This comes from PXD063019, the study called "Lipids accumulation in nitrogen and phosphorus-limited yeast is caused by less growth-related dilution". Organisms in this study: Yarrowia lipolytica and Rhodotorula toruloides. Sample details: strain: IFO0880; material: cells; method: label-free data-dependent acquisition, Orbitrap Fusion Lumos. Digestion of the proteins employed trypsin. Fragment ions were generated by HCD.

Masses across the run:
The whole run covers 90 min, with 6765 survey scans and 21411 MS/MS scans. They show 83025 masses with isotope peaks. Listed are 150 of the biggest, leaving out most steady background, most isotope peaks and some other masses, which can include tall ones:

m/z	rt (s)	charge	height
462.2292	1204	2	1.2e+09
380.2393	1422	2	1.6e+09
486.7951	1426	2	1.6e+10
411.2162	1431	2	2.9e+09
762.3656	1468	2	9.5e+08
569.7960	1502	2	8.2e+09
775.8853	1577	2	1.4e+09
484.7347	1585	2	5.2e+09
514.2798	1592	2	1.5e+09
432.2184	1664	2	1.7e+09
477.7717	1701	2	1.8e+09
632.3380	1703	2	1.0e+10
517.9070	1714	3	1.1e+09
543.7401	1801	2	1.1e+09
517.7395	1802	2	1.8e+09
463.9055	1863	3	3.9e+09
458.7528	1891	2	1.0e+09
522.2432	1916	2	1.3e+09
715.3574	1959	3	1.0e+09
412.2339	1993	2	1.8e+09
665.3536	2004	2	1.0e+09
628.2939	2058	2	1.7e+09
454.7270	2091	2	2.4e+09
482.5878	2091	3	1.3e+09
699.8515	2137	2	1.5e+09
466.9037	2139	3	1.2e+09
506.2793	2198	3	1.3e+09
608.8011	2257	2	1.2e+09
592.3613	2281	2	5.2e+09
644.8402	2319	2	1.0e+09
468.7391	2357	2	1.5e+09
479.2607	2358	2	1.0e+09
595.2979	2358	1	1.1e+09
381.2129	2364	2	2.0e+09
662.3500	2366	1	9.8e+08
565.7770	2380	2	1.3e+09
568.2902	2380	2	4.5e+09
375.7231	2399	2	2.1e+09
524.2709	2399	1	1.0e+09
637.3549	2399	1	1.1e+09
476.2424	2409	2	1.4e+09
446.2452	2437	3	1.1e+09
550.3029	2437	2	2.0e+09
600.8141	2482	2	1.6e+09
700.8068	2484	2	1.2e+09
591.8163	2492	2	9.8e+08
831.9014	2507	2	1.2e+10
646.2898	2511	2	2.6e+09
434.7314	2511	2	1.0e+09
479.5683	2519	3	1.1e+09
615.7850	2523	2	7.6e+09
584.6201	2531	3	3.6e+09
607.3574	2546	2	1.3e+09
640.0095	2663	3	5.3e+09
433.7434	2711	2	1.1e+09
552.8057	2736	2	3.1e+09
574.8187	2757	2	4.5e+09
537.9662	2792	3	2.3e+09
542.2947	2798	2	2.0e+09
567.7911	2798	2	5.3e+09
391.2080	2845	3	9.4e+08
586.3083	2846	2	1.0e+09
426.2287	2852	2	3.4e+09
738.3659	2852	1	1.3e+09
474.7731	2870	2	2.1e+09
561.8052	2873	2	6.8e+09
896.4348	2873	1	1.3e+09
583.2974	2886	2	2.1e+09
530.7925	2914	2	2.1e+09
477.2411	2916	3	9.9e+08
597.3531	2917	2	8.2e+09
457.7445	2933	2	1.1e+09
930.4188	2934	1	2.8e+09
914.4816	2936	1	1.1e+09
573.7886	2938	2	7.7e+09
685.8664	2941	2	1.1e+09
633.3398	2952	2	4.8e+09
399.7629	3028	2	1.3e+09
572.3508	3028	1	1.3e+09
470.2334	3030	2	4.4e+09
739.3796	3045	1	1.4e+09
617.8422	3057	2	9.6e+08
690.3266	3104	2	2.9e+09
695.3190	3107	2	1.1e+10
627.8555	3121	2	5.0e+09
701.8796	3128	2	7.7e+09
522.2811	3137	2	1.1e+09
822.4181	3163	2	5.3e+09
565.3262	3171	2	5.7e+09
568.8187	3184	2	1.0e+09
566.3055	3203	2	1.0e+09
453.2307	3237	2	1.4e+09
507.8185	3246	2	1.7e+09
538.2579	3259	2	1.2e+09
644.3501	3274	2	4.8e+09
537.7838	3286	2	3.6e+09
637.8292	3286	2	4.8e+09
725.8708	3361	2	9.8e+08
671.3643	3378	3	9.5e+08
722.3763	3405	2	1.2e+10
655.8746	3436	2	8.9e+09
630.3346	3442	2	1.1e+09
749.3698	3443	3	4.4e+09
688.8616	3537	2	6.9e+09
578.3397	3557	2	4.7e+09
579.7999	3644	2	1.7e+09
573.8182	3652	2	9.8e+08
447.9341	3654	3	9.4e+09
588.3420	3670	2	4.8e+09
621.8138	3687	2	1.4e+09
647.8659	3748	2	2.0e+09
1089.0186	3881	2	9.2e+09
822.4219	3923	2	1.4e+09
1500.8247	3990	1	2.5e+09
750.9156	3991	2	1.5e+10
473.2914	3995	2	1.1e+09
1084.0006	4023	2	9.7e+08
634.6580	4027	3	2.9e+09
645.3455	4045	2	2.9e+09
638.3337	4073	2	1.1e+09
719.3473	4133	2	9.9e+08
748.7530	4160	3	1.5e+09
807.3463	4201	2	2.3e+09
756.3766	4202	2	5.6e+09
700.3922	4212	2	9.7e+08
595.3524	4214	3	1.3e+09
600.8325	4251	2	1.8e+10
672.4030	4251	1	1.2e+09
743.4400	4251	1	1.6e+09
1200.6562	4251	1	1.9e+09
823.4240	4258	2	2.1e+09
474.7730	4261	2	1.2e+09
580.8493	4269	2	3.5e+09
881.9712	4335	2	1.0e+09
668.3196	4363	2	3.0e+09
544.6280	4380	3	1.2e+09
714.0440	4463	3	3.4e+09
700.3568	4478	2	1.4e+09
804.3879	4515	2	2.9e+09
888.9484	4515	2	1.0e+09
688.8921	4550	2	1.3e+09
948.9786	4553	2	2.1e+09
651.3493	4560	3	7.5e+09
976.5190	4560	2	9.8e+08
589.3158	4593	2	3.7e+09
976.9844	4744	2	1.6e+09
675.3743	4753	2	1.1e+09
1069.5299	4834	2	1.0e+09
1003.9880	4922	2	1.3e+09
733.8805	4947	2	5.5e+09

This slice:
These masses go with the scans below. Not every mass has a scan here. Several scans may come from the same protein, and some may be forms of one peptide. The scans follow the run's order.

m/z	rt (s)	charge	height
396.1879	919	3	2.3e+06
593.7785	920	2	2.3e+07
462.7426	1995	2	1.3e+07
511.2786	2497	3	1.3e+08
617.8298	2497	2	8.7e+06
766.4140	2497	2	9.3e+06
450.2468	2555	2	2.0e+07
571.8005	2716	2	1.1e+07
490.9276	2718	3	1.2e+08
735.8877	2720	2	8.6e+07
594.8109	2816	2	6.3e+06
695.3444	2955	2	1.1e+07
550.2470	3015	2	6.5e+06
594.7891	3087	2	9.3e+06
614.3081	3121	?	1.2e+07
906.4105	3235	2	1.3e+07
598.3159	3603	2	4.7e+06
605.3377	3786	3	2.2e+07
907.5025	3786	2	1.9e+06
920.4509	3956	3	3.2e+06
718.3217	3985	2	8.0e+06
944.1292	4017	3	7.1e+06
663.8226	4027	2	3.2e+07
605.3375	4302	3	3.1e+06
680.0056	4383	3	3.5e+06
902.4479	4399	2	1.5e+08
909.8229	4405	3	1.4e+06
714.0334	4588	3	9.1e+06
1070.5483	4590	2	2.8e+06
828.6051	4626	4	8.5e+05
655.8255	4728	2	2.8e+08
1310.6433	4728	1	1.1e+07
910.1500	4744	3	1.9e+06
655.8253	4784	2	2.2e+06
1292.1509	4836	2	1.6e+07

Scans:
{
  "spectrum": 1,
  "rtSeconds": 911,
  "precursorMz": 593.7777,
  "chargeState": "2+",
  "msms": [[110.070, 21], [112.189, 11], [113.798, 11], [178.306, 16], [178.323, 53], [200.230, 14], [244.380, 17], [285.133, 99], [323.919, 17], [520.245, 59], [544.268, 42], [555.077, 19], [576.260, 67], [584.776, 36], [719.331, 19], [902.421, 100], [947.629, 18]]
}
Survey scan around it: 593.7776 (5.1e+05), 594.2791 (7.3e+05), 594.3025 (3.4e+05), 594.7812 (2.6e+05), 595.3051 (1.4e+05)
Ions assigned: y6 544.268; y10 902.421; y11^2 +H 520.245; b2 +FH 285.133; prec-H2O^2 584.776; Imm-H 110.070
Plausible peptides: {"FHGEATPGEGGK": "fairly confident"}
From: Alpha-1,4 glucan phosphorylase (FGENESH: predicted gene_5.446, A0A0K3CEU2)

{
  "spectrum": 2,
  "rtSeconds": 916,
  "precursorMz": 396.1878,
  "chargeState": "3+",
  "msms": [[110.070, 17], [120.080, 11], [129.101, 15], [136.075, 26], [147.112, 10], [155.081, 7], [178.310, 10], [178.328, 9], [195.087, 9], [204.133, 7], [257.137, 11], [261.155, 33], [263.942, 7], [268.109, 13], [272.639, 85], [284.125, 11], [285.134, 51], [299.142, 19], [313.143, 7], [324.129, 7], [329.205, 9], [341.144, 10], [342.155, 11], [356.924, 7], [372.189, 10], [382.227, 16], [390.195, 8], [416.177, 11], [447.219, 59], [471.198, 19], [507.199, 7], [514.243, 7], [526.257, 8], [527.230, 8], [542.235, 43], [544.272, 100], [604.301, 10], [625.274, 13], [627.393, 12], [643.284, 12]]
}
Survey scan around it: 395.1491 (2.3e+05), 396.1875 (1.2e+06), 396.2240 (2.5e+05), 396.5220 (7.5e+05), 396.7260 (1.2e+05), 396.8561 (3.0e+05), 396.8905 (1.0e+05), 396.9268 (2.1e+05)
Ions assigned: y1 +K 147.112; y2 +G 204.133; y3 +G 261.155; y4 +E 390.195; y5 +G 447.219; y6 +P 544.272; y6^2 272.639; b2 +FH 285.134; b3 +G 342.155; b4 +E 471.198; b5 +A 542.235; b6 +T 643.284; y1-H2O 129.101; y4-H2O 372.189; y6-H2O 526.257; b6-H2O 625.274; b6-H2O^2 313.143; a2 257.137; a5 514.243; internal-PG 155.081; internal-HG 195.087; internal-PGE 284.125; internal-HGE 324.129; internal-PGEG 341.144; Imm-H 110.070; Imm-F 120.080
Plausible peptides: {"FHGEATPGEGGK": "confident"}
From: Alpha-1,4 glucan phosphorylase (FGENESH: predicted gene_5.446, A0A0K3CEU2)

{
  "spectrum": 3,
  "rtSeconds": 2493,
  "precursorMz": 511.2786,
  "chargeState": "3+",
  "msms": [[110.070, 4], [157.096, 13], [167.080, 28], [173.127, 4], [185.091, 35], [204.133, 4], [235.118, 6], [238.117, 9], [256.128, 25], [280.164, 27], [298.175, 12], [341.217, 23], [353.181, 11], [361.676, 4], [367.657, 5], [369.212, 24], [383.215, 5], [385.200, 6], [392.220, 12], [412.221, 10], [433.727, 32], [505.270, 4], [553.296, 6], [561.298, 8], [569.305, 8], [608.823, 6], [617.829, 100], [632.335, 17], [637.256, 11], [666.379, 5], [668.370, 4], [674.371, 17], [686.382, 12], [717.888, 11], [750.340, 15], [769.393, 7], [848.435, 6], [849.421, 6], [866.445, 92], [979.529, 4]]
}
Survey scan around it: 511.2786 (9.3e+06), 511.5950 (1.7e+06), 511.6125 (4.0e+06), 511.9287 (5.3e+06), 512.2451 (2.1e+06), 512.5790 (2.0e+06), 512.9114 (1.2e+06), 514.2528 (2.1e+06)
Ions assigned: y2 +GK 204.133; y6 561.298; y7 +A 632.335; y8 +H 769.393; y8^2 385.200; y9 +P 866.445; y9^2 433.727; y10 +I 979.529; y12^2 +SA 569.305; y13^2 +P 617.829; y13^3 412.221; y14^2 +L 674.371; y15^2 +S 717.888; b2 +PS 185.091; b3 +L 298.175; b6 +PSA 553.296; b7 +I 666.379; y9-H2O 848.435; y9-NH3 849.421; y13-H2O^2 608.823; b2-H2O 167.080; b3-H2O 280.164; a2 157.096; prec-H2O^3 505.270; internal-PH 235.118; internal-PSA-H2O 238.117; internal-PSA 256.128; internal-LPSA 369.212; Imm-H 110.070
Plausible peptides: {"PSLPSAIPHATAANGK": "confident"}
From: 26S proteasome regulatory subunit 8 homolog (FGENESH: predicted gene_3.392, A0A0K3CC06)

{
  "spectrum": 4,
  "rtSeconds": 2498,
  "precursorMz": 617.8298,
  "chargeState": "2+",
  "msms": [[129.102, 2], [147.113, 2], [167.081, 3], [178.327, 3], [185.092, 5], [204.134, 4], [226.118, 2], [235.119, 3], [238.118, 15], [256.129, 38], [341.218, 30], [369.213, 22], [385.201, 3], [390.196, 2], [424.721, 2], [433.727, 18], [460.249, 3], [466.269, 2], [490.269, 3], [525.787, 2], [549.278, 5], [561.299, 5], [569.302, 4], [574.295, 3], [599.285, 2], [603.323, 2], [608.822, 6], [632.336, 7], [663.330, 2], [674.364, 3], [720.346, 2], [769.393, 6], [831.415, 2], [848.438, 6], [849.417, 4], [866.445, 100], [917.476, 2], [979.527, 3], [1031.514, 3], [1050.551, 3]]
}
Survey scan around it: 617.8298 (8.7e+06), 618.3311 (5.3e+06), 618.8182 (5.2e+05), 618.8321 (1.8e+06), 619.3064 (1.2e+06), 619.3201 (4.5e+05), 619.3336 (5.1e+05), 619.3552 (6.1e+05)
Compared with scan 3, the neutral mass is about 297.17 Da lighter. The two peak together, so the shorter may have broken off the longer in the ion source. Shared peaks include that scan's y6, y7, y8, y8^2, y9, y9^2, y10 and y12^2. Moved by the same mass, divided by the ion's charge: that scan's b6 to 256.129 (b3 here), b7 to 369.213 (b4 here), y14^2 to 525.787 (y11^2 here).
Ions assigned: y1 +K 147.113; y2 +G 204.134; y5 +AAN 460.249; y6 +T 561.299; y7 +A 632.336; y8 +H 769.393; y8^2 385.201; y9 +P 866.445; y9^2 433.727; y10 +I 979.527; y10^2 490.269; y11^2 +A 525.787; y12^2 +S 569.302; b2 +PS 185.092; b3 +A 256.129; b4 +I 369.213; b5 +P 466.269; b6 +H 603.323; b7 +A 674.364; b10 +TAA 917.476; y1-H2O 129.102; y9-H2O 848.438; y9-NH3 849.417; y9-H2O^2 424.721; b2-H2O 167.081; b3-H2O 238.118; a4 341.218; prec-H2O^2 608.822; internal-PH 235.119; internal-PHATAA 549.278
Plausible peptides: {"PSAIPHATAANGK": "confident"}
From: 26S proteasome regulatory subunit 8 homolog (FGENESH: predicted gene_3.392, A0A0K3CC06)

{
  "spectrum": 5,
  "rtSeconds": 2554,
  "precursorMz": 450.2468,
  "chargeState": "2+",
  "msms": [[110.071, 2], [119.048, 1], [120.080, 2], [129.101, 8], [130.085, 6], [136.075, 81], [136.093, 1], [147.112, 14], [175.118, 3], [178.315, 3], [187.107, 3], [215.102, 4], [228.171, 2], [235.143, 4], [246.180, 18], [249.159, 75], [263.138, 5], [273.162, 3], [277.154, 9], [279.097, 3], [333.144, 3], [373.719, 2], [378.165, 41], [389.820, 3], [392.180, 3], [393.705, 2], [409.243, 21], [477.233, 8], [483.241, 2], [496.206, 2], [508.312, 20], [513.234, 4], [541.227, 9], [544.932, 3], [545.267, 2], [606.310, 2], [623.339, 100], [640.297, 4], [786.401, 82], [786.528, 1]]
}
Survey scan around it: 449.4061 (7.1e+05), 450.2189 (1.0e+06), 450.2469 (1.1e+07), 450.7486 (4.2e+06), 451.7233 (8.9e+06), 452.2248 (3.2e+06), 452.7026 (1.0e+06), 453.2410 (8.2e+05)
Ions assigned: y1 +K 147.112; y2 +V 246.180; y3 +Y 409.243; y4 +V 508.312; y5 +D 623.339; y6 +Y 786.401; y6^2 393.705; b2 +LY 277.154; b3 +D 392.180; y1-H2O 129.101; y1-NH3 130.085; y2-H2O 228.171; y5-NH3 606.310; a2 249.159; internal-DV-CO 187.107; internal-DV 215.102; internal-VY-CO 235.143; internal-VY 263.138; internal-YD 279.097; internal-YDV 378.165; internal-DVYV 477.233; internal-YDVY 541.227; Imm-Y 136.075
Plausible peptides: {"LYDVYVK": "confident"}
From: arginine--tRNA ligase (FGENESH: predicted gene_12.5, A0A0K3CJX9)

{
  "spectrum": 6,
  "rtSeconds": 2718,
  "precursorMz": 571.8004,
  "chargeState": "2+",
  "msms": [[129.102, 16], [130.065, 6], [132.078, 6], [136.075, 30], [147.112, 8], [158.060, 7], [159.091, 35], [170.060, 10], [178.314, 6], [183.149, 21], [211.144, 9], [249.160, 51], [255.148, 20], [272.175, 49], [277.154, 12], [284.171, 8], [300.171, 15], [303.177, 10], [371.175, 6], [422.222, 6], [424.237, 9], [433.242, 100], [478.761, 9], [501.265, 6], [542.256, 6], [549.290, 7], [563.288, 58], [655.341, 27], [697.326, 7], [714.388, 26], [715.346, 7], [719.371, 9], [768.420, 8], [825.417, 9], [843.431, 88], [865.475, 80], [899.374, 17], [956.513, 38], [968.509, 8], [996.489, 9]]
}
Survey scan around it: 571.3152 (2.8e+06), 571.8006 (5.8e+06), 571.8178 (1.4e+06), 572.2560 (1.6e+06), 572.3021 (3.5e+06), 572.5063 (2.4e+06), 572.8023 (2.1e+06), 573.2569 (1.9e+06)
Ions assigned: y1 +K 147.112; y4 +PQE 501.265; y6 +GR 714.388; y7 +E 843.431; y7^2 422.222; y8 +L 956.513; y8^2 478.761; b2 +WL 300.171; b8 996.489; y1-H2O 129.102; y7-H2O 825.417; a2 272.175; prec-NH3^2 563.288; Imm-W 159.091
Plausible peptides: {"WLEGRPQEK": "confident"}
From: Peptidase S9, prolyl oligopeptidase (FGENESH: predicted gene_3.39, A0A0K3CAQ3)

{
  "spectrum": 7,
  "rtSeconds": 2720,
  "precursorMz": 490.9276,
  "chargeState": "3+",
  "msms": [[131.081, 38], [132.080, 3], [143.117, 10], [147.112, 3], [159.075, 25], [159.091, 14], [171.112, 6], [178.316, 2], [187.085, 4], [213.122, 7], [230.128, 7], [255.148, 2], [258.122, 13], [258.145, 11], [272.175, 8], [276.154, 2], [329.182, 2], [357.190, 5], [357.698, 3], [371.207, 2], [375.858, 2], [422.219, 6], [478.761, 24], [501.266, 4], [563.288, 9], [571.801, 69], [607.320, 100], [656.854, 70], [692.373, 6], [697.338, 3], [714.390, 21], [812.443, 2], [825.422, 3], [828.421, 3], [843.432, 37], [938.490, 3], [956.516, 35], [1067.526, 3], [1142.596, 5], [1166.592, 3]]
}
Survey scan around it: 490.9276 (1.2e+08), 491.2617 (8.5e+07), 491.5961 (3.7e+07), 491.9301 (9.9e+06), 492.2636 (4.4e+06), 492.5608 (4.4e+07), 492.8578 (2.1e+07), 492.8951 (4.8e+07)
Compared with scan 6, this peptide measures about 328.17 Da heavier. The peaks in common include scan 6's y1, y4, y6, y7, y7^2, y8 and y8^2.
Ions assigned: y1 +K 147.112; y2 +E 276.154; y4 +PQ 501.266; y6 +GR 714.390; y6^2 357.698; y7 +E 843.432; y7^2 422.219; y8 +L 956.516; y8^2 478.761; y9 +W 1142.596; y9^2 571.801; y10^2 +A 607.320; y11^2 +V 656.854; y12^2 +A 692.373; b2 +SA 159.075; b3 +V 258.145; b4 +A 329.182; y7-H2O 825.422; y9-NH3^2 563.288; a2 131.081; internal-AV-CO 143.117; internal-AV 171.112; internal-AW-CO 230.128; internal-AW 258.122; internal-VAW 357.190; internal-AWL 371.207; Imm-W 159.091
Plausible peptides: {"SAVAWLEGRPQEK": "confident"}
From: Peptidase S9, prolyl oligopeptidase (FGENESH: predicted gene_3.39, A0A0K3CAQ3)

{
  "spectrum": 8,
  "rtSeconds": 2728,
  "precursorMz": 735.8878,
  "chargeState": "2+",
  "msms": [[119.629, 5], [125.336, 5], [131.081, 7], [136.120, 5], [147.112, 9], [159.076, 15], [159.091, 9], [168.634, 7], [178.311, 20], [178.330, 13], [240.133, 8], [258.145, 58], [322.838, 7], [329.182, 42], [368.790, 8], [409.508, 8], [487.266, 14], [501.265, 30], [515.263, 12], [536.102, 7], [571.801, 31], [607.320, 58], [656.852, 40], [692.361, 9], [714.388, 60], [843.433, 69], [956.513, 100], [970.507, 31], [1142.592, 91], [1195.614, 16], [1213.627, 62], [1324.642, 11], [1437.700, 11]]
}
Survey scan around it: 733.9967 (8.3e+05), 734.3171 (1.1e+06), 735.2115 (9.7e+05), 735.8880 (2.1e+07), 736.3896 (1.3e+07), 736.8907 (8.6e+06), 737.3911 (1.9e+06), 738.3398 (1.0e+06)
Same neutral mass as scan 7, at another charge and at about the same time. Recurring here: that scan's y6, y7, y8, y9, y9^2, y10^2, y11^2 and y12^2.
Ions assigned: y1 +K 147.112; y4 +PQE 501.265; y6 +GR 714.388; y7 +E 843.433; y8 +L 956.513; y9 +W 1142.592; y9^2 571.801; y10 +A 1213.627; y10^2 607.320; y11^2 +V 656.852; y12^2 +A 692.361; b2 +SA 159.076; b3 +V 258.145; b4 +A 329.182; b5 +W 515.263; b9 970.507; b11 +PQ 1195.614; b3-H2O 240.133; a2 131.081; a5 487.266; Imm-W 159.091
Plausible peptides: {"SAVAWLEGRPQEK": "confident"}
From: Peptidase S9, prolyl oligopeptidase (FGENESH: predicted gene_3.39, A0A0K3CAQ3)

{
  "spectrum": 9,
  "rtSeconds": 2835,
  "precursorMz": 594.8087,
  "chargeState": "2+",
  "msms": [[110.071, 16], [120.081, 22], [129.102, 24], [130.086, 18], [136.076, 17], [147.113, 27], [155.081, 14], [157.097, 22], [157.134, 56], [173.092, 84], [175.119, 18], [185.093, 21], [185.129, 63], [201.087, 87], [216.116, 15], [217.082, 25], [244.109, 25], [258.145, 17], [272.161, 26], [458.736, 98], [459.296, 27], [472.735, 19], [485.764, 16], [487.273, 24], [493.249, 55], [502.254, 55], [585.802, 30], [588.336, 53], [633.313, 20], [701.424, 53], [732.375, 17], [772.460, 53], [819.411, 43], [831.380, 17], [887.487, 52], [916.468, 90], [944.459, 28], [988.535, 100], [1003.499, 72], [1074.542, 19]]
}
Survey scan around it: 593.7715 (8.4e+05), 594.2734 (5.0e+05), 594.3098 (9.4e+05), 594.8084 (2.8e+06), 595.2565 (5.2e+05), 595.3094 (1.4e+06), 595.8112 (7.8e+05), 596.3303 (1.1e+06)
Ions assigned: y1 +K 147.113; y4 +ALQ 459.296; y5 +E 588.336; y6 +L 701.424; y7 +A 772.460; y8 +D 887.487; y9 +T 988.535; b2 +AQ[Deamidated] 201.087; y1-H2O 129.102; y1-NH3 130.086; y2-NH3 258.145; y9-H2O^2 485.764; a2 173.092; prec-H2O^2 585.802; internal-AL-CO 157.134; internal-AL 185.129; internal-TD 217.082
Plausible peptides: {"AQ[Deamidated]TDALEALQK": "confident"}
From: arginine--tRNA ligase (FGENESH: predicted gene_12.5, A0A0K3CJX9)

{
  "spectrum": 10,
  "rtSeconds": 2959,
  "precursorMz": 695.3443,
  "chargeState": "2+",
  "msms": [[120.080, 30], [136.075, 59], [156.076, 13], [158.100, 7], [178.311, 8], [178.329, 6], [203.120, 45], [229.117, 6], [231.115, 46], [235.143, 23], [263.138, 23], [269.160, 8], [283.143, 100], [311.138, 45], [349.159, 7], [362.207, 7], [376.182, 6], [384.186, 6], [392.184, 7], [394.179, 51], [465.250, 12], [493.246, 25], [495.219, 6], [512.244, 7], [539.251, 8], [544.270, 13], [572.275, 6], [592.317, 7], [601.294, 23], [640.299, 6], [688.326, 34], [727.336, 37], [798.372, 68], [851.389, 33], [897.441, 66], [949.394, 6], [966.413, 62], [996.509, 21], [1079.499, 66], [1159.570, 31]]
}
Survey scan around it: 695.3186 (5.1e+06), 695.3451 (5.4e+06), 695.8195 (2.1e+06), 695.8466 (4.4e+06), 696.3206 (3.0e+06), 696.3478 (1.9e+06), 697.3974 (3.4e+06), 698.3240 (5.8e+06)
Ions assigned: y1 +H 156.076; y2 +L 269.160; y3 +D 384.186; y4 +Q 512.244; y5 +Q 640.299; y6 +S 727.336; y7 +A 798.372; y8 +V 897.441; y9 +V 996.509; y10 +Y 1159.570; b2 +MV 231.115; b3 +Y 394.179; b4 +V 493.246; b5 +V 592.317; y4-NH3 495.219; a2 203.120; a4 465.250; internal-DL 229.117; internal-VY-CO 235.143; internal-VY 263.138; internal-VYV 362.207; Imm-Y 136.075
Plausible peptides: {"MVYVVASQQDLH": "confident"}
From: arginine--tRNA ligase (FGENESH: predicted gene_12.5, A0A0K3CJX9)

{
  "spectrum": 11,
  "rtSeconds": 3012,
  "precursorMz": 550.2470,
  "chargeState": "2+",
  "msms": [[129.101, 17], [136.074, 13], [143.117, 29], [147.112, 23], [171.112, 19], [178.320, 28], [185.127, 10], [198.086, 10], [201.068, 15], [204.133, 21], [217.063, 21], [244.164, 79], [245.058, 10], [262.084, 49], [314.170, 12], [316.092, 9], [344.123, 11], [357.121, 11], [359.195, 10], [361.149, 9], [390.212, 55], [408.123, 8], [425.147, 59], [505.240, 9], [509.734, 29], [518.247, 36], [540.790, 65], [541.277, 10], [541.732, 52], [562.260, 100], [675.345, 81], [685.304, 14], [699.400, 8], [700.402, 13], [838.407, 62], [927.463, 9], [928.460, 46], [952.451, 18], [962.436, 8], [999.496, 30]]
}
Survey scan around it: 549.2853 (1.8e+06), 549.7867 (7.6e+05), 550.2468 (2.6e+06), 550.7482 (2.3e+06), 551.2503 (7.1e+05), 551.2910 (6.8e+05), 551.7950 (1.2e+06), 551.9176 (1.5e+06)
Ions assigned: y1 +K 147.112; y2 +G 204.133; y3 +W 390.212; y4 +D 505.240; y5 +G 562.260; y6 +L 675.345; y7 +Y 838.407; y8 +N 952.451; b2 +M[Oxidation]N 262.084; b3 +Y 425.147; y1-H2O 129.101; b2-CH4SO 198.086; b2-NH3 245.058; b3-CH4SO 361.149; b3-NH3 408.123; prec-CH4SO^2 518.247; prec-NH3^2 541.732; internal-LG-CO 143.117; internal-LG 171.112; Imm-Y 136.074
Plausible peptides: {"M[Oxidation]NYLGDWGK": "confident"}
From: arginine--tRNA ligase (FGENESH: predicted gene_12.5, A0A0K3CJX9)

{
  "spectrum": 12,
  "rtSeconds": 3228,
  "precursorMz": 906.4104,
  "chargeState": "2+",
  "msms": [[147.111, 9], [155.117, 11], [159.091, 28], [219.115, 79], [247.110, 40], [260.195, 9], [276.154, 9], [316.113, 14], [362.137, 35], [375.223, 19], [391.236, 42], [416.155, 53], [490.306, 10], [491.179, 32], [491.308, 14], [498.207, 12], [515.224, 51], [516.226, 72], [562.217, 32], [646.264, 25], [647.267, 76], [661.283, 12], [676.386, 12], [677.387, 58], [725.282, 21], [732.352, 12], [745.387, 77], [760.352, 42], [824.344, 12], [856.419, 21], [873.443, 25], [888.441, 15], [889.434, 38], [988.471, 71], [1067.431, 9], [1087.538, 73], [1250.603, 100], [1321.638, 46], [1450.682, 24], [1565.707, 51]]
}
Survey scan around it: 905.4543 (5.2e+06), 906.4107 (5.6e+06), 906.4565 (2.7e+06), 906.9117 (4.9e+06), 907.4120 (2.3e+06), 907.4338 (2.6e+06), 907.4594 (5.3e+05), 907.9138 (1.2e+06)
Ions assigned: y1 +K 147.111; y2 +E 276.154; y3 +V 375.223; y6 +PSW 745.387; y7 +Q 873.443; y8 +D 988.471; y9 +V 1087.538; y10 +Y 1250.603; y11 +A 1321.638; y12 +E 1450.682; y13 +D 1565.707; b2 +M[Oxidation]V 247.110; b3 +D 362.137; b4 +E 491.179; b5 +A 562.217; b6 +Y 725.282; b7 +V 824.344; b9 +DQ 1067.431; y7-NH3 856.419; b6-CH4SO 661.283; b7-CH4SO 760.352; a2 219.115; internal-DEA 316.113; Imm-W 159.091
Plausible peptides: {"M[Oxidation]VDEAYVDQPSWVEK": "confident"}
From: Alpha-1,4 glucan phosphorylase (FGENESH: predicted gene_5.446, A0A0K3CEU2)

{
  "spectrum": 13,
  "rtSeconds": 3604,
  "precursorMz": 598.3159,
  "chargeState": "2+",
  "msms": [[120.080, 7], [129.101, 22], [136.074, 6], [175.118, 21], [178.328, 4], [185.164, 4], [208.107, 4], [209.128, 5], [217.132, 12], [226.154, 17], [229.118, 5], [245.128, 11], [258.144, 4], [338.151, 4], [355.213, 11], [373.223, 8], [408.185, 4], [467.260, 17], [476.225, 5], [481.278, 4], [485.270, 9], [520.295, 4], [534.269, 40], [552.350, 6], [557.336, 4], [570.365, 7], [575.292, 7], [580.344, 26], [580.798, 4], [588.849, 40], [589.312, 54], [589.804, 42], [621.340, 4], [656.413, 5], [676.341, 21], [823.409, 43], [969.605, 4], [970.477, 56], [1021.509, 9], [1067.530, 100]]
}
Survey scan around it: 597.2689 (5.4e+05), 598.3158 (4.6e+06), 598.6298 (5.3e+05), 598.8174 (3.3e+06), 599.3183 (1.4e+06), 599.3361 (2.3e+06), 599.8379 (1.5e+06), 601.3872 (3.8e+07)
Ions assigned: y1 +R 175.118; y3 +WD 476.225; y4 +V 575.292; y5 +T 676.341; y6 +F 823.409; y7 +F 970.477; y8 +P 1067.530; y8^2 534.269; b2 +KP 226.154; b3 +F 373.223; b4 +F 520.295; b5 +T 621.340; b8 +VWD 1021.509; b2-NH3 209.128; b3-H2O 355.213; prec-H2O^2 589.312; prec-NH3^2 589.804; internal-PF-CO 217.132; internal-PF 245.128; Imm-F 120.080
Plausible peptides: {"KPFFTVWDR": "confident"}
From: Alpha/beta hydrolase family-domain containing protein (FGENESH: predicted gene_6.400, A0A0K3CGB7)

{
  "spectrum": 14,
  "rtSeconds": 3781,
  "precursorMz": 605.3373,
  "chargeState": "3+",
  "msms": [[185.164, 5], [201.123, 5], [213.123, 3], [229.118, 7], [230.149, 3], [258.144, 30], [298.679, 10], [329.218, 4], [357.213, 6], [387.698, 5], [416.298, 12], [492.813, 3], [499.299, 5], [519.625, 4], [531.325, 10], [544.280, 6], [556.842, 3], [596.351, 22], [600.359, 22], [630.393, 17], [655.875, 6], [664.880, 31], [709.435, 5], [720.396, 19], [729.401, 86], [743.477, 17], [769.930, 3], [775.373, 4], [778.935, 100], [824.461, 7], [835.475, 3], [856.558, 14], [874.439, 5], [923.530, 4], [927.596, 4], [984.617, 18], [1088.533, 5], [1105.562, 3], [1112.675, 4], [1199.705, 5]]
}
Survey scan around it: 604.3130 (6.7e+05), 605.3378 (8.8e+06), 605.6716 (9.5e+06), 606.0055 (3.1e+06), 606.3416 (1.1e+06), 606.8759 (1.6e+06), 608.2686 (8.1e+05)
Ions assigned: y3 +LRK 416.298; y4 +D 531.325; y5 +V 630.393; y6 +I 743.477; y7 +L 856.558; y8 +A 927.596; y9 +G 984.617; y9^2 492.813; y10 +Q 1112.675; y10^2 556.842; y11 +S 1199.705; y11^2 600.359; y12^2 +E 664.880; y13^2 +E 729.401; y14^2 +V 778.935; y14^3 519.625; y15^2 +I 835.475; b3 +SGI 258.144; b4 +V 357.213; y12-H2O^2 655.875; y13-H2O^2 720.396; y14-H2O^2 769.930; a3 230.149; a4 329.218; internal-VE-CO 201.123; internal-VE 229.118
Plausible peptides: {"SGIVEESQGALIVDLRK": "confident"}
From: arginine--tRNA ligase (FGENESH: predicted gene_12.5, A0A0K3CJX9)

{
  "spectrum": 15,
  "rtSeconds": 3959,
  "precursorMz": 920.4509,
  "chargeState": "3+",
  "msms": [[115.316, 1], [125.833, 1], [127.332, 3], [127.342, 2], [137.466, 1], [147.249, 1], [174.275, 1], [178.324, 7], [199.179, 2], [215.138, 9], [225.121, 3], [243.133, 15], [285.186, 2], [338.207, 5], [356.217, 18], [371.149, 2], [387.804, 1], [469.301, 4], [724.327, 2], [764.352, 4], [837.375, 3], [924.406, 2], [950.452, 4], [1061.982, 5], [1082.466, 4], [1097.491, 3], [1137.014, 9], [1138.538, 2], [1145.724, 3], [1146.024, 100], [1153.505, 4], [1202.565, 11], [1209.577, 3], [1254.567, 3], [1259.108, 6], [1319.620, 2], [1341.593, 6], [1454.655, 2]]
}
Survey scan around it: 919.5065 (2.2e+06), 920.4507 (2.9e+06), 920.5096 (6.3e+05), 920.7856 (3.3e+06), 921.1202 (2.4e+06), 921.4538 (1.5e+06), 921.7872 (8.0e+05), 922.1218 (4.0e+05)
Ions assigned: y7 724.327; y9 +EA 924.406; y11 +GT 1082.466; y12 +A 1153.505; y13 +T 1254.567; y14 +S 1341.593; y21^2 1061.982; y22^2 +A 1097.491; y23^2 +P 1146.024; y24^2 +I 1202.565; y25^2 +I 1259.108; b2 +EI 243.133; b3 +I 356.217; b4 +I 469.301; y23-H2O^2 1137.014; b2-H2O 225.121; b3-H2O 338.207; a2 215.138
Plausible peptides: {"EIIIPASDISEHISTAGTEASGTSNMK": "fairly confident"}
From: Alpha-1,4 glucan phosphorylase (FGENESH: predicted gene_5.446, A0A0K3CEU2)

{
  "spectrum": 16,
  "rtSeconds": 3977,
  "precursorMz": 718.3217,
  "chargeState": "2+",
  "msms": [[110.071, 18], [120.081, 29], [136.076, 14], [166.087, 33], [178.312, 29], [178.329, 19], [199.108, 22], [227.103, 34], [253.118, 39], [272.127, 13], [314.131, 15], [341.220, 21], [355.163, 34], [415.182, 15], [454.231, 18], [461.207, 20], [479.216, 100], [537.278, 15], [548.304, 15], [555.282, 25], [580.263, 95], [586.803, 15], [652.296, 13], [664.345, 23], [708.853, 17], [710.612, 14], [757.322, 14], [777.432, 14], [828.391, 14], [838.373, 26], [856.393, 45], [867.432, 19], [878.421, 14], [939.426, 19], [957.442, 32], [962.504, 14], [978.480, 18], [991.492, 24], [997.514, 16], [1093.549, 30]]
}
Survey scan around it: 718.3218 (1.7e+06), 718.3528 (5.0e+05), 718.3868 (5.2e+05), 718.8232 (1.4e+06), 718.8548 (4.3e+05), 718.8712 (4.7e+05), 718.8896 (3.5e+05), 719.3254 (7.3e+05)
Ions assigned: y1 +F 166.087; y2 +S 253.118; y4 +PE 479.216; y5 +T 580.263; b6 757.322; b7 +V 856.393; b8 +T 957.442; y4-H2O 461.207; b7-H2O 838.373; b8-H2O 939.426; a7 828.391; internal-TP 199.108; internal-EP 227.103; internal-PEQ 355.163; internal-TPES 415.182; internal-PEQV 454.231; internal-PEQVT 555.282; Imm-F 120.081
Plausible peptides: {"WSEPEQVTPESF": "fairly confident"}
From: Peptidase S9, prolyl oligopeptidase (FGENESH: predicted gene_3.39, A0A0K3CAQ3)

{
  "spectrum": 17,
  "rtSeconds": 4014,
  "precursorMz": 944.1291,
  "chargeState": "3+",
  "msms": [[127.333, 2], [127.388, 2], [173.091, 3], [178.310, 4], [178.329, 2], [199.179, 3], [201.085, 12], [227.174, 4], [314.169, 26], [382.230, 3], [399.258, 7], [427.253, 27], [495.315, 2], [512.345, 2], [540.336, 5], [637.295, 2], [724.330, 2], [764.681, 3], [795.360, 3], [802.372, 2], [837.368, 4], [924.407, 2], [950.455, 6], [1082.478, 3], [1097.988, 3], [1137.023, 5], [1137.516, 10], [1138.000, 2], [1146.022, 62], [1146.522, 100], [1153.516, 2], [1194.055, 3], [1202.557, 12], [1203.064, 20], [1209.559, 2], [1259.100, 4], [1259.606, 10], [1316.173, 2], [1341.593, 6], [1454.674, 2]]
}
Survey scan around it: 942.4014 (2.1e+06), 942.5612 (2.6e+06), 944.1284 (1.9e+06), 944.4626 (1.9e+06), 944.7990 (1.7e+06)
Relative to scan 15, this peptide measures about 71.03 Da heavier. Recurring here: that scan's y7, y9, y11, y12, y14, y23^2, y24^2 and y25^2. Shifted by that mass: that scan's b2 to 314.169 (b3 here), b3 to 427.253 (b4 here), b4 to 540.336 (b5 here).
Ions assigned: y6 637.295; y7 +S 724.330; y8 +A 795.360; y9 +E 924.407; y11 +GT 1082.478; y12 +A 1153.516; y14 +ST 1341.593; y15 +I 1454.674; y23^2 1146.022; y24^2 +I 1202.557; y25^2 +I 1259.100; b2 +AE 201.085; b3 +I 314.169; b4 +I 427.253; b5 +I 540.336; y23-H2O^2 1137.023; y23-NH3^2 1137.516; y24-NH3^2 1194.055; a2 173.091; a4 399.258; a5 512.345; internal-II-CO 199.179; internal-II 227.174; y23^2 iso1 1146.522; y24^2 iso1 1203.064; y25^2 iso1 1259.606
Plausible peptides: {"AEIIIPASDISEHISTAGTEASGTSNMK": "fairly confident"}
From: Alpha-1,4 glucan phosphorylase (FGENESH: predicted gene_5.446, A0A0K3CEU2)

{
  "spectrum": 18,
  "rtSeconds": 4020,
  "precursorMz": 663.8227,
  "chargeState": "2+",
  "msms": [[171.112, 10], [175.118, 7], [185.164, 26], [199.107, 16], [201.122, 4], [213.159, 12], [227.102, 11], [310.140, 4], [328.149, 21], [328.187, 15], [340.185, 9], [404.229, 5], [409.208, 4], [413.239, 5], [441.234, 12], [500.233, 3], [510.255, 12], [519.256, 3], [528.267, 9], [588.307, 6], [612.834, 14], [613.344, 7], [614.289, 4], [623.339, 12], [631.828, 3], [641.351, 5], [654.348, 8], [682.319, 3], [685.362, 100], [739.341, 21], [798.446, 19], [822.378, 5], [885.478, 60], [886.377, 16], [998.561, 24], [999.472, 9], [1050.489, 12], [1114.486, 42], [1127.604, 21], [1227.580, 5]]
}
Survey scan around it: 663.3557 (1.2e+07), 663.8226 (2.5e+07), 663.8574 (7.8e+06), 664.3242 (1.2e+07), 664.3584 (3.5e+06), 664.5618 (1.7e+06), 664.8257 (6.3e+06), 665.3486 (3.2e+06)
Ions assigned: y3 +WAK 404.229; y4 +D 519.256; y5 +Y 682.319; y6 +G 739.341; y7 +M[Oxidation] 886.377; y8^2 +L 500.233; y9 +D 1114.486; y10 +L 1227.580; y10^2 614.289; b2 +VL 213.159; b3 +D 328.187; b5 +LM[Oxidation] 588.307; y2-NH3 201.122; y7-CH4SO 822.378; y9-CH4SO 1050.489; a2 185.164; prec-CH4SO^2 631.828
Plausible peptides: {"VLDLM[Oxidation]GYDWAK": "confident"}
From: arginine--tRNA ligase (FGENESH: predicted gene_12.5, A0A0K3CJX9)
Further peaks fit a co-eluting peptide: TPELSLPALNDR, charge 2, m/z 663.36; its peaks: y1 175.118; b2 199.107; b3 328.149; b4 441.234; b5 528.267; b6 641.351; y6 685.362; y7 798.446; y8 885.478; y9 998.561; y10 1127.604

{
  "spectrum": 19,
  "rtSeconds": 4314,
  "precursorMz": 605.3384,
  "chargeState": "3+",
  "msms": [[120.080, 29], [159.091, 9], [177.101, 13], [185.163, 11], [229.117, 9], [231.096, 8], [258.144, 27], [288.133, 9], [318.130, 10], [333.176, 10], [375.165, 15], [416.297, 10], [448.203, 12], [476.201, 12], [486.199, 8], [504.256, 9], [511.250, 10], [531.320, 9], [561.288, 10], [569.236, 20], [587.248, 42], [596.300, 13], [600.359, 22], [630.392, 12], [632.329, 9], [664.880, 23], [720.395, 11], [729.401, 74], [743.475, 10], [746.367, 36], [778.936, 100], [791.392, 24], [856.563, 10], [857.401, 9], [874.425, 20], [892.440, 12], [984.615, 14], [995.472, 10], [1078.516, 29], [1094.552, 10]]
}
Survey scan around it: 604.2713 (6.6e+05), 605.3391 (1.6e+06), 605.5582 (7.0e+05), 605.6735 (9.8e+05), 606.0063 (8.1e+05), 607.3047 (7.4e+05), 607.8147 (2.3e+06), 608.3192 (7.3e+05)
Same precursor as scan 14, but 9 min later. Shared peaks include that scan's y5, y6, y7, y9, y11^2, y12^2, y13^2 and y14^2.
Ions assigned: y3 +LRK 416.297; y4 +D 531.320; y5 +V 630.392; y6 +I 743.475; y7 +L 856.563; y9 +GA 984.615; y11^2 +SQ 600.359; y12^2 +E 664.880; y13^2 +E 729.401; y14^2 +V 778.936; b3 +SGI 258.144; y13-H2O^2 720.395; internal-VE 229.117
Plausible peptides: {"SGIVEESQGALIVDLRK": "confident"}
From: arginine--tRNA ligase (FGENESH: predicted gene_12.5, A0A0K3CJX9)

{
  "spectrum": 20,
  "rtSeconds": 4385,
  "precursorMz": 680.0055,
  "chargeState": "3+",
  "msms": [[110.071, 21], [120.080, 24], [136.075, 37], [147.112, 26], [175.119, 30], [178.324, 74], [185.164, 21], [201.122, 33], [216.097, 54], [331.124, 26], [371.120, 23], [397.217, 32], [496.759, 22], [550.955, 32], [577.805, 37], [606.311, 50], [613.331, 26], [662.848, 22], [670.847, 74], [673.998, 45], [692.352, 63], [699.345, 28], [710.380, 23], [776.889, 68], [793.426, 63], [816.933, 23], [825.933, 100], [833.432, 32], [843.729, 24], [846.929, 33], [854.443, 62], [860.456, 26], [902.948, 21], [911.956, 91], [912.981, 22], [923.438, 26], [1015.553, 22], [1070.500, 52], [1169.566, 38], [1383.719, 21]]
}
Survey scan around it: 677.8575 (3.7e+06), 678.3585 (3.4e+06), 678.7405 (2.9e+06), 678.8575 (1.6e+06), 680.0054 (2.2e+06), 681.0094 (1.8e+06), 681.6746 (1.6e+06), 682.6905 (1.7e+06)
Ions assigned: y1 +K 147.112; y6 699.345; y8 +SH 923.438; y9 +F 1070.500; y10 +V 1169.566; y12 +TL 1383.719; y12^2 692.352; y15^2 +PGL 825.933; y16^2 +G 854.443; y17^2 +D 911.956; b2 +TN 216.097; b3 +D 331.124; y15-H2O^2 816.933; y17-H2O^2 902.948; b4-NH3 371.120; prec-H2O^3 673.998; Imm-H 110.071; Imm-F 120.080; Imm-Y 136.075
Plausible peptides: {"TNDGPGLTLVFSHANGFYK": "confident"}
From: Alpha/beta hydrolase family-domain containing protein (FGENESH: predicted gene_6.400, A0A0K3CGB7)

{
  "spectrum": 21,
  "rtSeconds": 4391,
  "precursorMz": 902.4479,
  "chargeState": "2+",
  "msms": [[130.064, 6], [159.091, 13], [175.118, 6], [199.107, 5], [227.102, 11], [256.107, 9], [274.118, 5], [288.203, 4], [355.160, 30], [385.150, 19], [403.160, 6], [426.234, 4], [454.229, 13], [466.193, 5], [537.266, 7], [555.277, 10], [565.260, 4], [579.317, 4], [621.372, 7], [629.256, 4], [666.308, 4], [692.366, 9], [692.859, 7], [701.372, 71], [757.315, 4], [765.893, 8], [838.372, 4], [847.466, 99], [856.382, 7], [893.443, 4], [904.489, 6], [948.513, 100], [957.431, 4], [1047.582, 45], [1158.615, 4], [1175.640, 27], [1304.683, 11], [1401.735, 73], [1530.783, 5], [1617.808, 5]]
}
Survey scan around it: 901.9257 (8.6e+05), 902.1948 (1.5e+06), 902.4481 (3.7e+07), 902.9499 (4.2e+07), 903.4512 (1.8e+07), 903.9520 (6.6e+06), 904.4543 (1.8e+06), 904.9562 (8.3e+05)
Compared with scan 16, this peptide measures about 368.25 Da heavier. Recurring here: scan 16's b6, b7 and b8. Shifted by that mass: scan 16's y2 to 621.372 (y5 here), y4 to 847.466 (y7 here), y5 to 948.513 (y8 here).
Ions assigned: y1 +R 175.118; y2 +L 288.203; y5 +SFV 621.372; y7 +PE 847.466; y8 +T 948.513; y9 +V 1047.582; y10 +Q 1175.640; y11 +E 1304.683; y12 +P 1401.735; y12^2 701.372; y13 +E 1530.783; y13^2 765.893; y14 +S 1617.808; b2 +WS 274.118; b3 +E 403.160; b5 +PE 629.256; b6 +Q 757.315; b7 +V 856.382; b8 +T 957.431; y10-NH3 1158.615; y10-H2O^2 579.317; y12-H2O^2 692.366; y12-NH3^2 692.859; b2-H2O 256.107; b3-H2O 385.150; b7-H2O 838.372; prec-H2O^2 893.443; internal-TP 199.107; internal-EP 227.102; internal-PEQ 355.160; internal-QVTP 426.234; internal-PEQV 454.229; internal-PEQVT 555.277; Imm-W 159.091
Plausible peptides: {"WSEPEQVTPESFVLR": "confident"}
From: Peptidase S9, prolyl oligopeptidase (FGENESH: predicted gene_3.39, A0A0K3CAQ3)

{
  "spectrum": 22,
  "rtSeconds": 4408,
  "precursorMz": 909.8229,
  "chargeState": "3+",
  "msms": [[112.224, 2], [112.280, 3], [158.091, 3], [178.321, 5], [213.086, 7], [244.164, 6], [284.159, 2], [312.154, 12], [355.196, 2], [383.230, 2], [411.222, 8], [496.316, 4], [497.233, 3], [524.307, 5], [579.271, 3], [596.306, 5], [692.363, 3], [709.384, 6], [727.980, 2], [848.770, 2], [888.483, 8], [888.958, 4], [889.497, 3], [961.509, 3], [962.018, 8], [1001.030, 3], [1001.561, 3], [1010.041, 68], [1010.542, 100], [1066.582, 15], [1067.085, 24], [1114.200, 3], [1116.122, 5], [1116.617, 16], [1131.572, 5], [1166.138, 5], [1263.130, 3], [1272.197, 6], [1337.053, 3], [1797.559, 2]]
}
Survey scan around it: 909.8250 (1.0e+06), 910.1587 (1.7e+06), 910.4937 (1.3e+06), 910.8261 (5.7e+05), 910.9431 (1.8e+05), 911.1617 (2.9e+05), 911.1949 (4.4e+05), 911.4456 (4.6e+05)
Ions assigned: y2 +PK 244.164; y10 1116.617; y18^2 961.509; y19^2 +P 1010.041; y20^2 +L 1066.582; y21^2 +V 1116.122; b5 497.233; b6 +V 596.306; b7 +L 709.384; y3-H2O 355.196; y19-H2O^2 1001.030; b6-NH3 579.271; b7-NH3 692.363; b19-H2O^2 962.018; a2 158.091; internal-PDV 312.154; internal-PDVV 411.222; internal-PDVVL 524.307; y19^2 iso1 1010.542; y20^2 iso1 1067.085
Plausible peptides: {"NAPDVVLPPPAERPSAIDTSLLTEPK": "tentative"}
From: arginine--tRNA ligase (FGENESH: predicted gene_12.5, A0A0K3CJX9), if the peptide is right

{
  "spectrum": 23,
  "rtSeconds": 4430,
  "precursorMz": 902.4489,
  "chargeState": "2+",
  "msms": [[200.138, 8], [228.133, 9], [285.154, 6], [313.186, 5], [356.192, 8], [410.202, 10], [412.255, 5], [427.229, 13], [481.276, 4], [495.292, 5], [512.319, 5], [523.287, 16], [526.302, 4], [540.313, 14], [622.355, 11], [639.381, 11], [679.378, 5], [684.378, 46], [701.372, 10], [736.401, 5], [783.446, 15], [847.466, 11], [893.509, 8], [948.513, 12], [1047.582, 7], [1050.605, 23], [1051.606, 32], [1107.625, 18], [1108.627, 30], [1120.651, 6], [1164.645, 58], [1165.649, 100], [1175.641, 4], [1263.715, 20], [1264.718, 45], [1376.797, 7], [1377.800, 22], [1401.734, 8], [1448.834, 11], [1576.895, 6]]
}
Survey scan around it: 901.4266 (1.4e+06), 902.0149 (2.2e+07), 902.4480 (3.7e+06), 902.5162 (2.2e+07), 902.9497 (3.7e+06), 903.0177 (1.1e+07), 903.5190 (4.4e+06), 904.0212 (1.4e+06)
Same precursor as scan 21. Shared peaks include that scan's y7, y8, y9, y10, y12 and y12^2.
Ions assigned: y7 847.466; y8 +T 948.513; y9 +V 1047.582; y10 +Q 1175.641; y12 +PE 1401.734; y12^2 701.372
Plausible peptides: {"WSEPEQVTPESFVLR": "fairly confident"}
From: Peptidase S9, prolyl oligopeptidase (FGENESH: predicted gene_3.39, A0A0K3CAQ3)

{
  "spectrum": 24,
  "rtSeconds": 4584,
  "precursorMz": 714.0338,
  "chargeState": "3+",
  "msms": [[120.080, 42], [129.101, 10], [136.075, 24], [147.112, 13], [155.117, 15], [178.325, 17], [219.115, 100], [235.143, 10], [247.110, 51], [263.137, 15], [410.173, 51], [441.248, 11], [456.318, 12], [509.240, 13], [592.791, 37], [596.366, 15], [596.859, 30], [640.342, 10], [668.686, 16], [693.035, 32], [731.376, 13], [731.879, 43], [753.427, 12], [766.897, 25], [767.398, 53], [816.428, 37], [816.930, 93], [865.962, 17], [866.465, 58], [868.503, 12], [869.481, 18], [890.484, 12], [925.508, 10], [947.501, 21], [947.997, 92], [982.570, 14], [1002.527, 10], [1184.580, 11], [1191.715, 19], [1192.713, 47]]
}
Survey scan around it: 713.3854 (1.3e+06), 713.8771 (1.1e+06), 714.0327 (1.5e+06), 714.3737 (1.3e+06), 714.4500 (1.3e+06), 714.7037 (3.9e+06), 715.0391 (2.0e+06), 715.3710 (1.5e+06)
Ions assigned: y1 +K 147.112; y3 +FF 441.248; y5 +AQ 640.342; y6 +L 753.427; y7 +H 890.484; y12^2 731.376; y13^2 +A 766.897; y14^2 +V 816.428; y15^2 +V 865.962; y16^2 +Y 947.501; b2 +M[Oxidation]V 247.110; b3 +Y 410.173; b4 +V 509.240; y1-H2O 129.101; a2 219.115; Imm-F 120.080; Imm-Y 136.075
Plausible peptides: {"M[Oxidation]VYVVASQQDLHLAQFFK": "confident"}
From: arginine--tRNA ligase (FGENESH: predicted gene_12.5, A0A0K3CJX9)

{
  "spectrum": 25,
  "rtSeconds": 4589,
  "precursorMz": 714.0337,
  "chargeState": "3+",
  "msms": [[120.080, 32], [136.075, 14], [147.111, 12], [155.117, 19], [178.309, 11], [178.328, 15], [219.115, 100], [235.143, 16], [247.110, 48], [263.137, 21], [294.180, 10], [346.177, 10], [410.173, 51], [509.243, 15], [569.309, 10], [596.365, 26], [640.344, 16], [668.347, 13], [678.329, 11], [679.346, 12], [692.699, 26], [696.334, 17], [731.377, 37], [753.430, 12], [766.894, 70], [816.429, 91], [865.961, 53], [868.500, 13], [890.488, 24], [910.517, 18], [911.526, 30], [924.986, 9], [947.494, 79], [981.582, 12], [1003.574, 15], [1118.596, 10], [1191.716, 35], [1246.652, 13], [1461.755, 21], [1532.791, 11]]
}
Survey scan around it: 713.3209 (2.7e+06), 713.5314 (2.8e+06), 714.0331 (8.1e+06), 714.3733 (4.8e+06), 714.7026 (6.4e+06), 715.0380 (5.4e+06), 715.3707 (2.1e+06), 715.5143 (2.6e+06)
The same precursor as scan 24 and at about the same time. Recurring here: that scan's y5, y6, y7, y12^2, y13^2, y14^2, y15^2 and y16^2.
Ions assigned: y1 +K 147.111; y2 +F 294.180; y4 +QF 569.309; y5 +A 640.344; y6 +L 753.430; y7 +H 890.488; y8 +L 1003.574; y9 +D 1118.596; y10 +Q 1246.652; y12 +SQ 1461.755; y12^2 731.377; y13 +A 1532.791; y13^2 766.894; y14^2 +V 816.429; y15^2 +V 865.961; y16^2 +Y 947.494; b2 +M[Oxidation]V 247.110; b3 +Y 410.173; b4 +V 509.243; b6 +VA 679.346; b3-CH4SO 346.177; a2 219.115; prec-CH4SO^3 692.699; internal-VY-CO 235.143; internal-VY 263.137; Imm-F 120.080; Imm-Y 136.075
Plausible peptides: {"M[Oxidation]VYVVASQQDLHLAQFFK": "confident"}
From: arginine--tRNA ligase (FGENESH: predicted gene_12.5, A0A0K3CJX9)

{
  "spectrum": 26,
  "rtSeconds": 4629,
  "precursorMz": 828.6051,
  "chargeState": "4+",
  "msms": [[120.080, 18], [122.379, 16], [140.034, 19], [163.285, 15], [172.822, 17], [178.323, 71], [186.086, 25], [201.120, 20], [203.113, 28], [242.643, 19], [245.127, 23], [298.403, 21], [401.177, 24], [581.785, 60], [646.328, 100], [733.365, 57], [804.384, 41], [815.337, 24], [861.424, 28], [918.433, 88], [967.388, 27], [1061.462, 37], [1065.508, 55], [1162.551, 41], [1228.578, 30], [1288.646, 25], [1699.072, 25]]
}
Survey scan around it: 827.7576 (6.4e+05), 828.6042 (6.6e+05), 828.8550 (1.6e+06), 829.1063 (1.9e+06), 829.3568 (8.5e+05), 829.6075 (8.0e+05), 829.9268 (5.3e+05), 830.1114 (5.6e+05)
Ions assigned: no assignments
Plausible peptides: no reliable match

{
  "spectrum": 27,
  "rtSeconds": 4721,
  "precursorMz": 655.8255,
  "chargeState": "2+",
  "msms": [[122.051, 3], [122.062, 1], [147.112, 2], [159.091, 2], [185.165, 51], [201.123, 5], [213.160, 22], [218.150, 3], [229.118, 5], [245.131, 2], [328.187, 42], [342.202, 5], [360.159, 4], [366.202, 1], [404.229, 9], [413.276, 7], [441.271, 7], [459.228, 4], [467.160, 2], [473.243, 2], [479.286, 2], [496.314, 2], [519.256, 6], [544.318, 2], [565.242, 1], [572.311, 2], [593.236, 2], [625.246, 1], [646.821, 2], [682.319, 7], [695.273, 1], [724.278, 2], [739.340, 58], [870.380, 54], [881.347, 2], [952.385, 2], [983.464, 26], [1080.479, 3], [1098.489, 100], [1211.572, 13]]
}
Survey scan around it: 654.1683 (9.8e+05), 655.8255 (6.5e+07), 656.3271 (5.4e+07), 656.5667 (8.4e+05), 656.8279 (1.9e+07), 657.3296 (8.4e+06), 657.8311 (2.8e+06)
Relative to scan 18, this peptide measures about 15.99 Da lighter. The peaks in common include scan 18's b2, b3, y3, y4, y5 and y6. Moved by the same mass: that scan's b5 to 572.311, y7 to 870.380, y9 to 1098.489, y10 to 1211.572.
Ions assigned: y1 +K 147.112; y2 +A 218.150; y3 +W 404.229; y4 +D 519.256; y5 +Y 682.319; y6 +G 739.340; y7 +M 870.380; y8 +L 983.464; y9 +D 1098.489; y10 +L 1211.572; b2 +VL 213.160; b3 +D 328.187; b4 +L 441.271; b5 +M 572.311; y2-NH3 201.123; y9-H2O 1080.479; a2 185.165; a4 413.276; a5 544.318; prec-H2O^2 646.821; internal-LD 229.118; internal-LM 245.131; internal-LDL 342.202; internal-DLM 360.159; internal-MGYD 467.160; internal-LDLM 473.243; Imm-W 159.091
Plausible peptides: {"VLDLMGYDWAK": "confident"}
From: arginine--tRNA ligase (FGENESH: predicted gene_12.5, A0A0K3CJX9)

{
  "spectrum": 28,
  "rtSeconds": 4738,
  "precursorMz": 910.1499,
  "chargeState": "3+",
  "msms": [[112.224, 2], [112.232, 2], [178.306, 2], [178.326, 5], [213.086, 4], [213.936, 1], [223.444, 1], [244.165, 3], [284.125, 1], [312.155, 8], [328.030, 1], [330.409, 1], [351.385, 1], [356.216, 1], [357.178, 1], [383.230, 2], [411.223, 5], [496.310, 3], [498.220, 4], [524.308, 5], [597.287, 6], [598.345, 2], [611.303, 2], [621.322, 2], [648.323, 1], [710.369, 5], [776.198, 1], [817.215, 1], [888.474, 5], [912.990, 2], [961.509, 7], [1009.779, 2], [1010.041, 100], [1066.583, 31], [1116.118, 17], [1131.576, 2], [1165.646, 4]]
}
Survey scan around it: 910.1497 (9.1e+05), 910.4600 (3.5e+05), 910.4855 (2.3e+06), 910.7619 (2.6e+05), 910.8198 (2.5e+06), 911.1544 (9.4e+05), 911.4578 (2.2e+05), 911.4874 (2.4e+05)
Ions assigned: y2 +PK 244.165; y17^2 912.990; y18^2 +P 961.509; y19^2 +P 1010.041; y20^2 +L 1066.583; y21^2 +V 1116.118; y22^2 +V 1165.646; b3 +N[Deamidated]AP 284.125; b5 +DV 498.220; b6 +V 597.287; b7 +L 710.369; internal-PD 213.086; internal-PDV 312.155; internal-PDVV 411.223; internal-PDVVL 524.308
Plausible peptides: {"N[Deamidated]APDVVLPPPAERPSAIDTSLLTEPK": "fairly confident"}
From: arginine--tRNA ligase (FGENESH: predicted gene_12.5, A0A0K3CJX9)

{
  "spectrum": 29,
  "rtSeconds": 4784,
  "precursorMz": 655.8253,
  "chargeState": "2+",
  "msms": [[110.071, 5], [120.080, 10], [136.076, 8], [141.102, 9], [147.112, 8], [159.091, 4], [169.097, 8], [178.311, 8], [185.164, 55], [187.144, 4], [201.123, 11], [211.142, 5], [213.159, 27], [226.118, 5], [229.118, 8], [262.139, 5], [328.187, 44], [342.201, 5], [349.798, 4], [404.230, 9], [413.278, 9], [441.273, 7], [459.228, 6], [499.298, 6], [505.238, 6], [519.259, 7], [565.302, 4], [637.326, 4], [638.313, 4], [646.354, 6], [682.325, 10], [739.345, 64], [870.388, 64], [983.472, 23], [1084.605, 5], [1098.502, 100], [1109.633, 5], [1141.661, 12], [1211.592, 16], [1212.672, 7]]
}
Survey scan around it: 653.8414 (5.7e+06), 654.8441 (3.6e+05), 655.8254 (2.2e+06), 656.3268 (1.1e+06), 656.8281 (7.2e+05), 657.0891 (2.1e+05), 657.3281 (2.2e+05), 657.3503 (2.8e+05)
Same precursor as scan 27. Shared peaks include that scan's y3, y4, y5, y6, y7, y8, y9 and y10.
Ions assigned: y1 +K 147.112; y3 +WA 404.230; y4 +D 519.259; y5 +Y 682.325; y6 +G 739.345; y7 +M 870.388; y8 +L 983.472; y9 +D 1098.502; y10 +L 1211.592; b2 +VL 213.159; b3 +D 328.187; b4 +L 441.273; y2-NH3 201.123; a2 185.164; a4 413.278; internal-LD 229.118; Imm-Y 136.076; Imm-W 159.091
Plausible peptides: {"VLDLMGYDWAK": "confident"}
From: arginine--tRNA ligase (FGENESH: predicted gene_12.5, A0A0K3CJX9)

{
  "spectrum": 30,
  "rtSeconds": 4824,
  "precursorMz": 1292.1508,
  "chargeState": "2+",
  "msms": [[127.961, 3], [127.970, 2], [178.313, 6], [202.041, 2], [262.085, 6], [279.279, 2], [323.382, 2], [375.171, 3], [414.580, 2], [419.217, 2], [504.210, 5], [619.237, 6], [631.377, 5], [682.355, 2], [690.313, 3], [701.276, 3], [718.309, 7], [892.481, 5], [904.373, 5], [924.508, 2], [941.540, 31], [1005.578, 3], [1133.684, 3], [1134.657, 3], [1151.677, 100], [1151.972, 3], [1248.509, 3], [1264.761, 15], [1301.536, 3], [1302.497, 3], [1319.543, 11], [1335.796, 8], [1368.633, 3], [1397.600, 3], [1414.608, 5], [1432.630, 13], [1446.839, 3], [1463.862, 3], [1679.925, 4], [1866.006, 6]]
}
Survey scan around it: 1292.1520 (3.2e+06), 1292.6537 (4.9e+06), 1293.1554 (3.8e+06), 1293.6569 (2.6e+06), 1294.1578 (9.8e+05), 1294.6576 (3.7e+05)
Ions assigned: y6 631.377; y9 +PNV 941.540; y11 +PL 1151.677; y12 +I 1264.761; y13 +A 1335.796; y14 +Q 1463.862; y16 +SE 1679.925; y18 +GE 1866.006; b2 +NM[Oxidation] 262.085; b3 +L 375.171; b4 +E 504.210; b5 +D 619.237; b6 +V 718.309; b8 +GE 904.373; b11 +SEQ 1248.509; b12 +A 1319.543; b13 +I 1432.630; y9-NH3 924.508; y11-H2O 1133.684; y11-NH3 1134.657; y14-NH3 1446.839; b6-NH3 701.276; b12-H2O 1301.536; b12-NH3 1302.497; b13-CH4SO 1368.633; b13-H2O 1414.608; a6 690.313
Plausible peptides: {"NM[Oxidation]LEDVGESEQAIPLPNVSANVLK": "confident"}
From: E3 ubiquitin ligase complex SCF subunit (Rt10032_c02g0881, A0A511KBS7)

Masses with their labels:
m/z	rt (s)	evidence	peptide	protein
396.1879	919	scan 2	FHGEATPGEGGK	Alpha-1,4 glucan phosphorylase (A0A0K3CEU2)
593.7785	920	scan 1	FHGEATPGEGGK	Alpha-1,4 glucan phosphorylase (A0A0K3CEU2)
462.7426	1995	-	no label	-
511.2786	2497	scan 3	PSLPSAIPHATAANGK	26S proteasome regulatory subunit 8 homolog (A0A0K3CC06)
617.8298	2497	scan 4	PSAIPHATAANGK	26S proteasome regulatory subunit 8 homolog (A0A0K3CC06)
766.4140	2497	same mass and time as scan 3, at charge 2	PSLPSAIPHATAANGK	26S proteasome regulatory subunit 8 homolog (A0A0K3CC06)
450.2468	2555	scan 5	LYDVYVK	arginine--tRNA ligase (A0A0K3CJX9)
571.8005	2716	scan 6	WLEGRPQEK	Peptidase S9, prolyl oligopeptidase (A0A0K3CAQ3)
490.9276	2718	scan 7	SAVAWLEGRPQEK	Peptidase S9, prolyl oligopeptidase (A0A0K3CAQ3)
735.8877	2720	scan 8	SAVAWLEGRPQEK	Peptidase S9, prolyl oligopeptidase (A0A0K3CAQ3)
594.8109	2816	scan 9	AQ[Deamidated]TDALEALQK	arginine--tRNA ligase (A0A0K3CJX9)
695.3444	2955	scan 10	MVYVVASQQDLH	arginine--tRNA ligase (A0A0K3CJX9)
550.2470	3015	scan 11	M[Oxidation]NYLGDWGK	arginine--tRNA ligase (A0A0K3CJX9)
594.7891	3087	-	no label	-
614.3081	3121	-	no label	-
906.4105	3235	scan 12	M[Oxidation]VDEAYVDQPSWVEK	Alpha-1,4 glucan phosphorylase (A0A0K3CEU2)
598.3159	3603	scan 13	KPFFTVWDR	Alpha/beta hydrolase family-domain containing protein (A0A0K3CGB7)
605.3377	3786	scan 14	SGIVEESQGALIVDLRK	arginine--tRNA ligase (A0A0K3CJX9)
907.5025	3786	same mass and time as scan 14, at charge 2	SGIVEESQGALIVDLRK	arginine--tRNA ligase (A0A0K3CJX9)
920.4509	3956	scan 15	EIIIPASDISEHISTAGTEASGTSNMK	Alpha-1,4 glucan phosphorylase (A0A0K3CEU2)
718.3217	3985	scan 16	WSEPEQVTPESF	Peptidase S9, prolyl oligopeptidase (A0A0K3CAQ3)
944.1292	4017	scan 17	AEIIIPASDISEHISTAGTEASGTSNMK	Alpha-1,4 glucan phosphorylase (A0A0K3CEU2)
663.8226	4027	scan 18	VLDLM[Oxidation]GYDWAK	arginine--tRNA ligase (A0A0K3CJX9)
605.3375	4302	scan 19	SGIVEESQGALIVDLRK	arginine--tRNA ligase (A0A0K3CJX9)
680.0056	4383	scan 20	TNDGPGLTLVFSHANGFYK	Alpha/beta hydrolase family-domain containing protein (A0A0K3CGB7)
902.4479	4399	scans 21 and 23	WSEPEQVTPESFVLR	Peptidase S9, prolyl oligopeptidase (A0A0K3CAQ3)
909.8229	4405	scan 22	NAPDVVLPPPAERPSAIDTSLLTEPK (uncertain)	arginine--tRNA ligase (A0A0K3CJX9), if the peptide is right
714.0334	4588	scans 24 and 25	M[Oxidation]VYVVASQQDLHLAQFFK	arginine--tRNA ligase (A0A0K3CJX9)
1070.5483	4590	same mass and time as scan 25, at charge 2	M[Oxidation]VYVVASQQDLHLAQFFK	arginine--tRNA ligase (A0A0K3CJX9)
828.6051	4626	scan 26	no label	-
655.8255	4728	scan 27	VLDLMGYDWAK	arginine--tRNA ligase (A0A0K3CJX9)
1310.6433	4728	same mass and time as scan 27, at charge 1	VLDLMGYDWAK	arginine--tRNA ligase (A0A0K3CJX9)
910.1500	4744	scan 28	N[Deamidated]APDVVLPPPAERPSAIDTSLLTEPK	arginine--tRNA ligase (A0A0K3CJX9)
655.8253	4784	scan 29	VLDLMGYDWAK	arginine--tRNA ligase (A0A0K3CJX9)
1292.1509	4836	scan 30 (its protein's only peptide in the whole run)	NM[Oxidation]LEDVGESEQAIPLPNVSANVLK	E3 ubiquitin ligase complex SCF subunit (A0A511KBS7) (rests on one peptide)

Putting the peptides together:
- Scans 1, 2, 12, 15 and 17: 4 peptides of Alpha-1,4 glucan phosphorylase (FGENESH: predicted gene_5.446, A0A0K3CEU2). These scans cover residues 577-588, 1028-1055 and 1158-1172 of its 1205 residues.
- Scans 3 and 4: 2 peptides of 26S proteasome regulatory subunit 8 homolog (FGENESH: predicted gene_3.392, A0A0K3CC06). These scans cover residues 2-17 of its 409 residues.
- Scans 5, 9, 10, 11, 14, 18, 19, 24, 25, 27, 28 and 29: 8 peptides of arginine--tRNA ligase (FGENESH: predicted gene_12.5, A0A0K3CJX9). These scans cover residues 218-226, 252-258, 326-353, 390-418 and 526-551 of its 635 residues. Scan 22 may belong here too.
- Scans 6, 7, 8, 16, 21 and 23: 4 peptides of Peptidase S9, prolyl oligopeptidase (FGENESH: predicted gene_3.39, A0A0K3CAQ3). These scans cover residues 38-50 and 116-130 of its 654 residues.
- Scans 13 and 20: 2 peptides of Alpha/beta hydrolase family-domain containing protein (FGENESH: predicted gene_6.400, A0A0K3CGB7). These scans cover residues 136-154 and 338-346 of its 468 residues.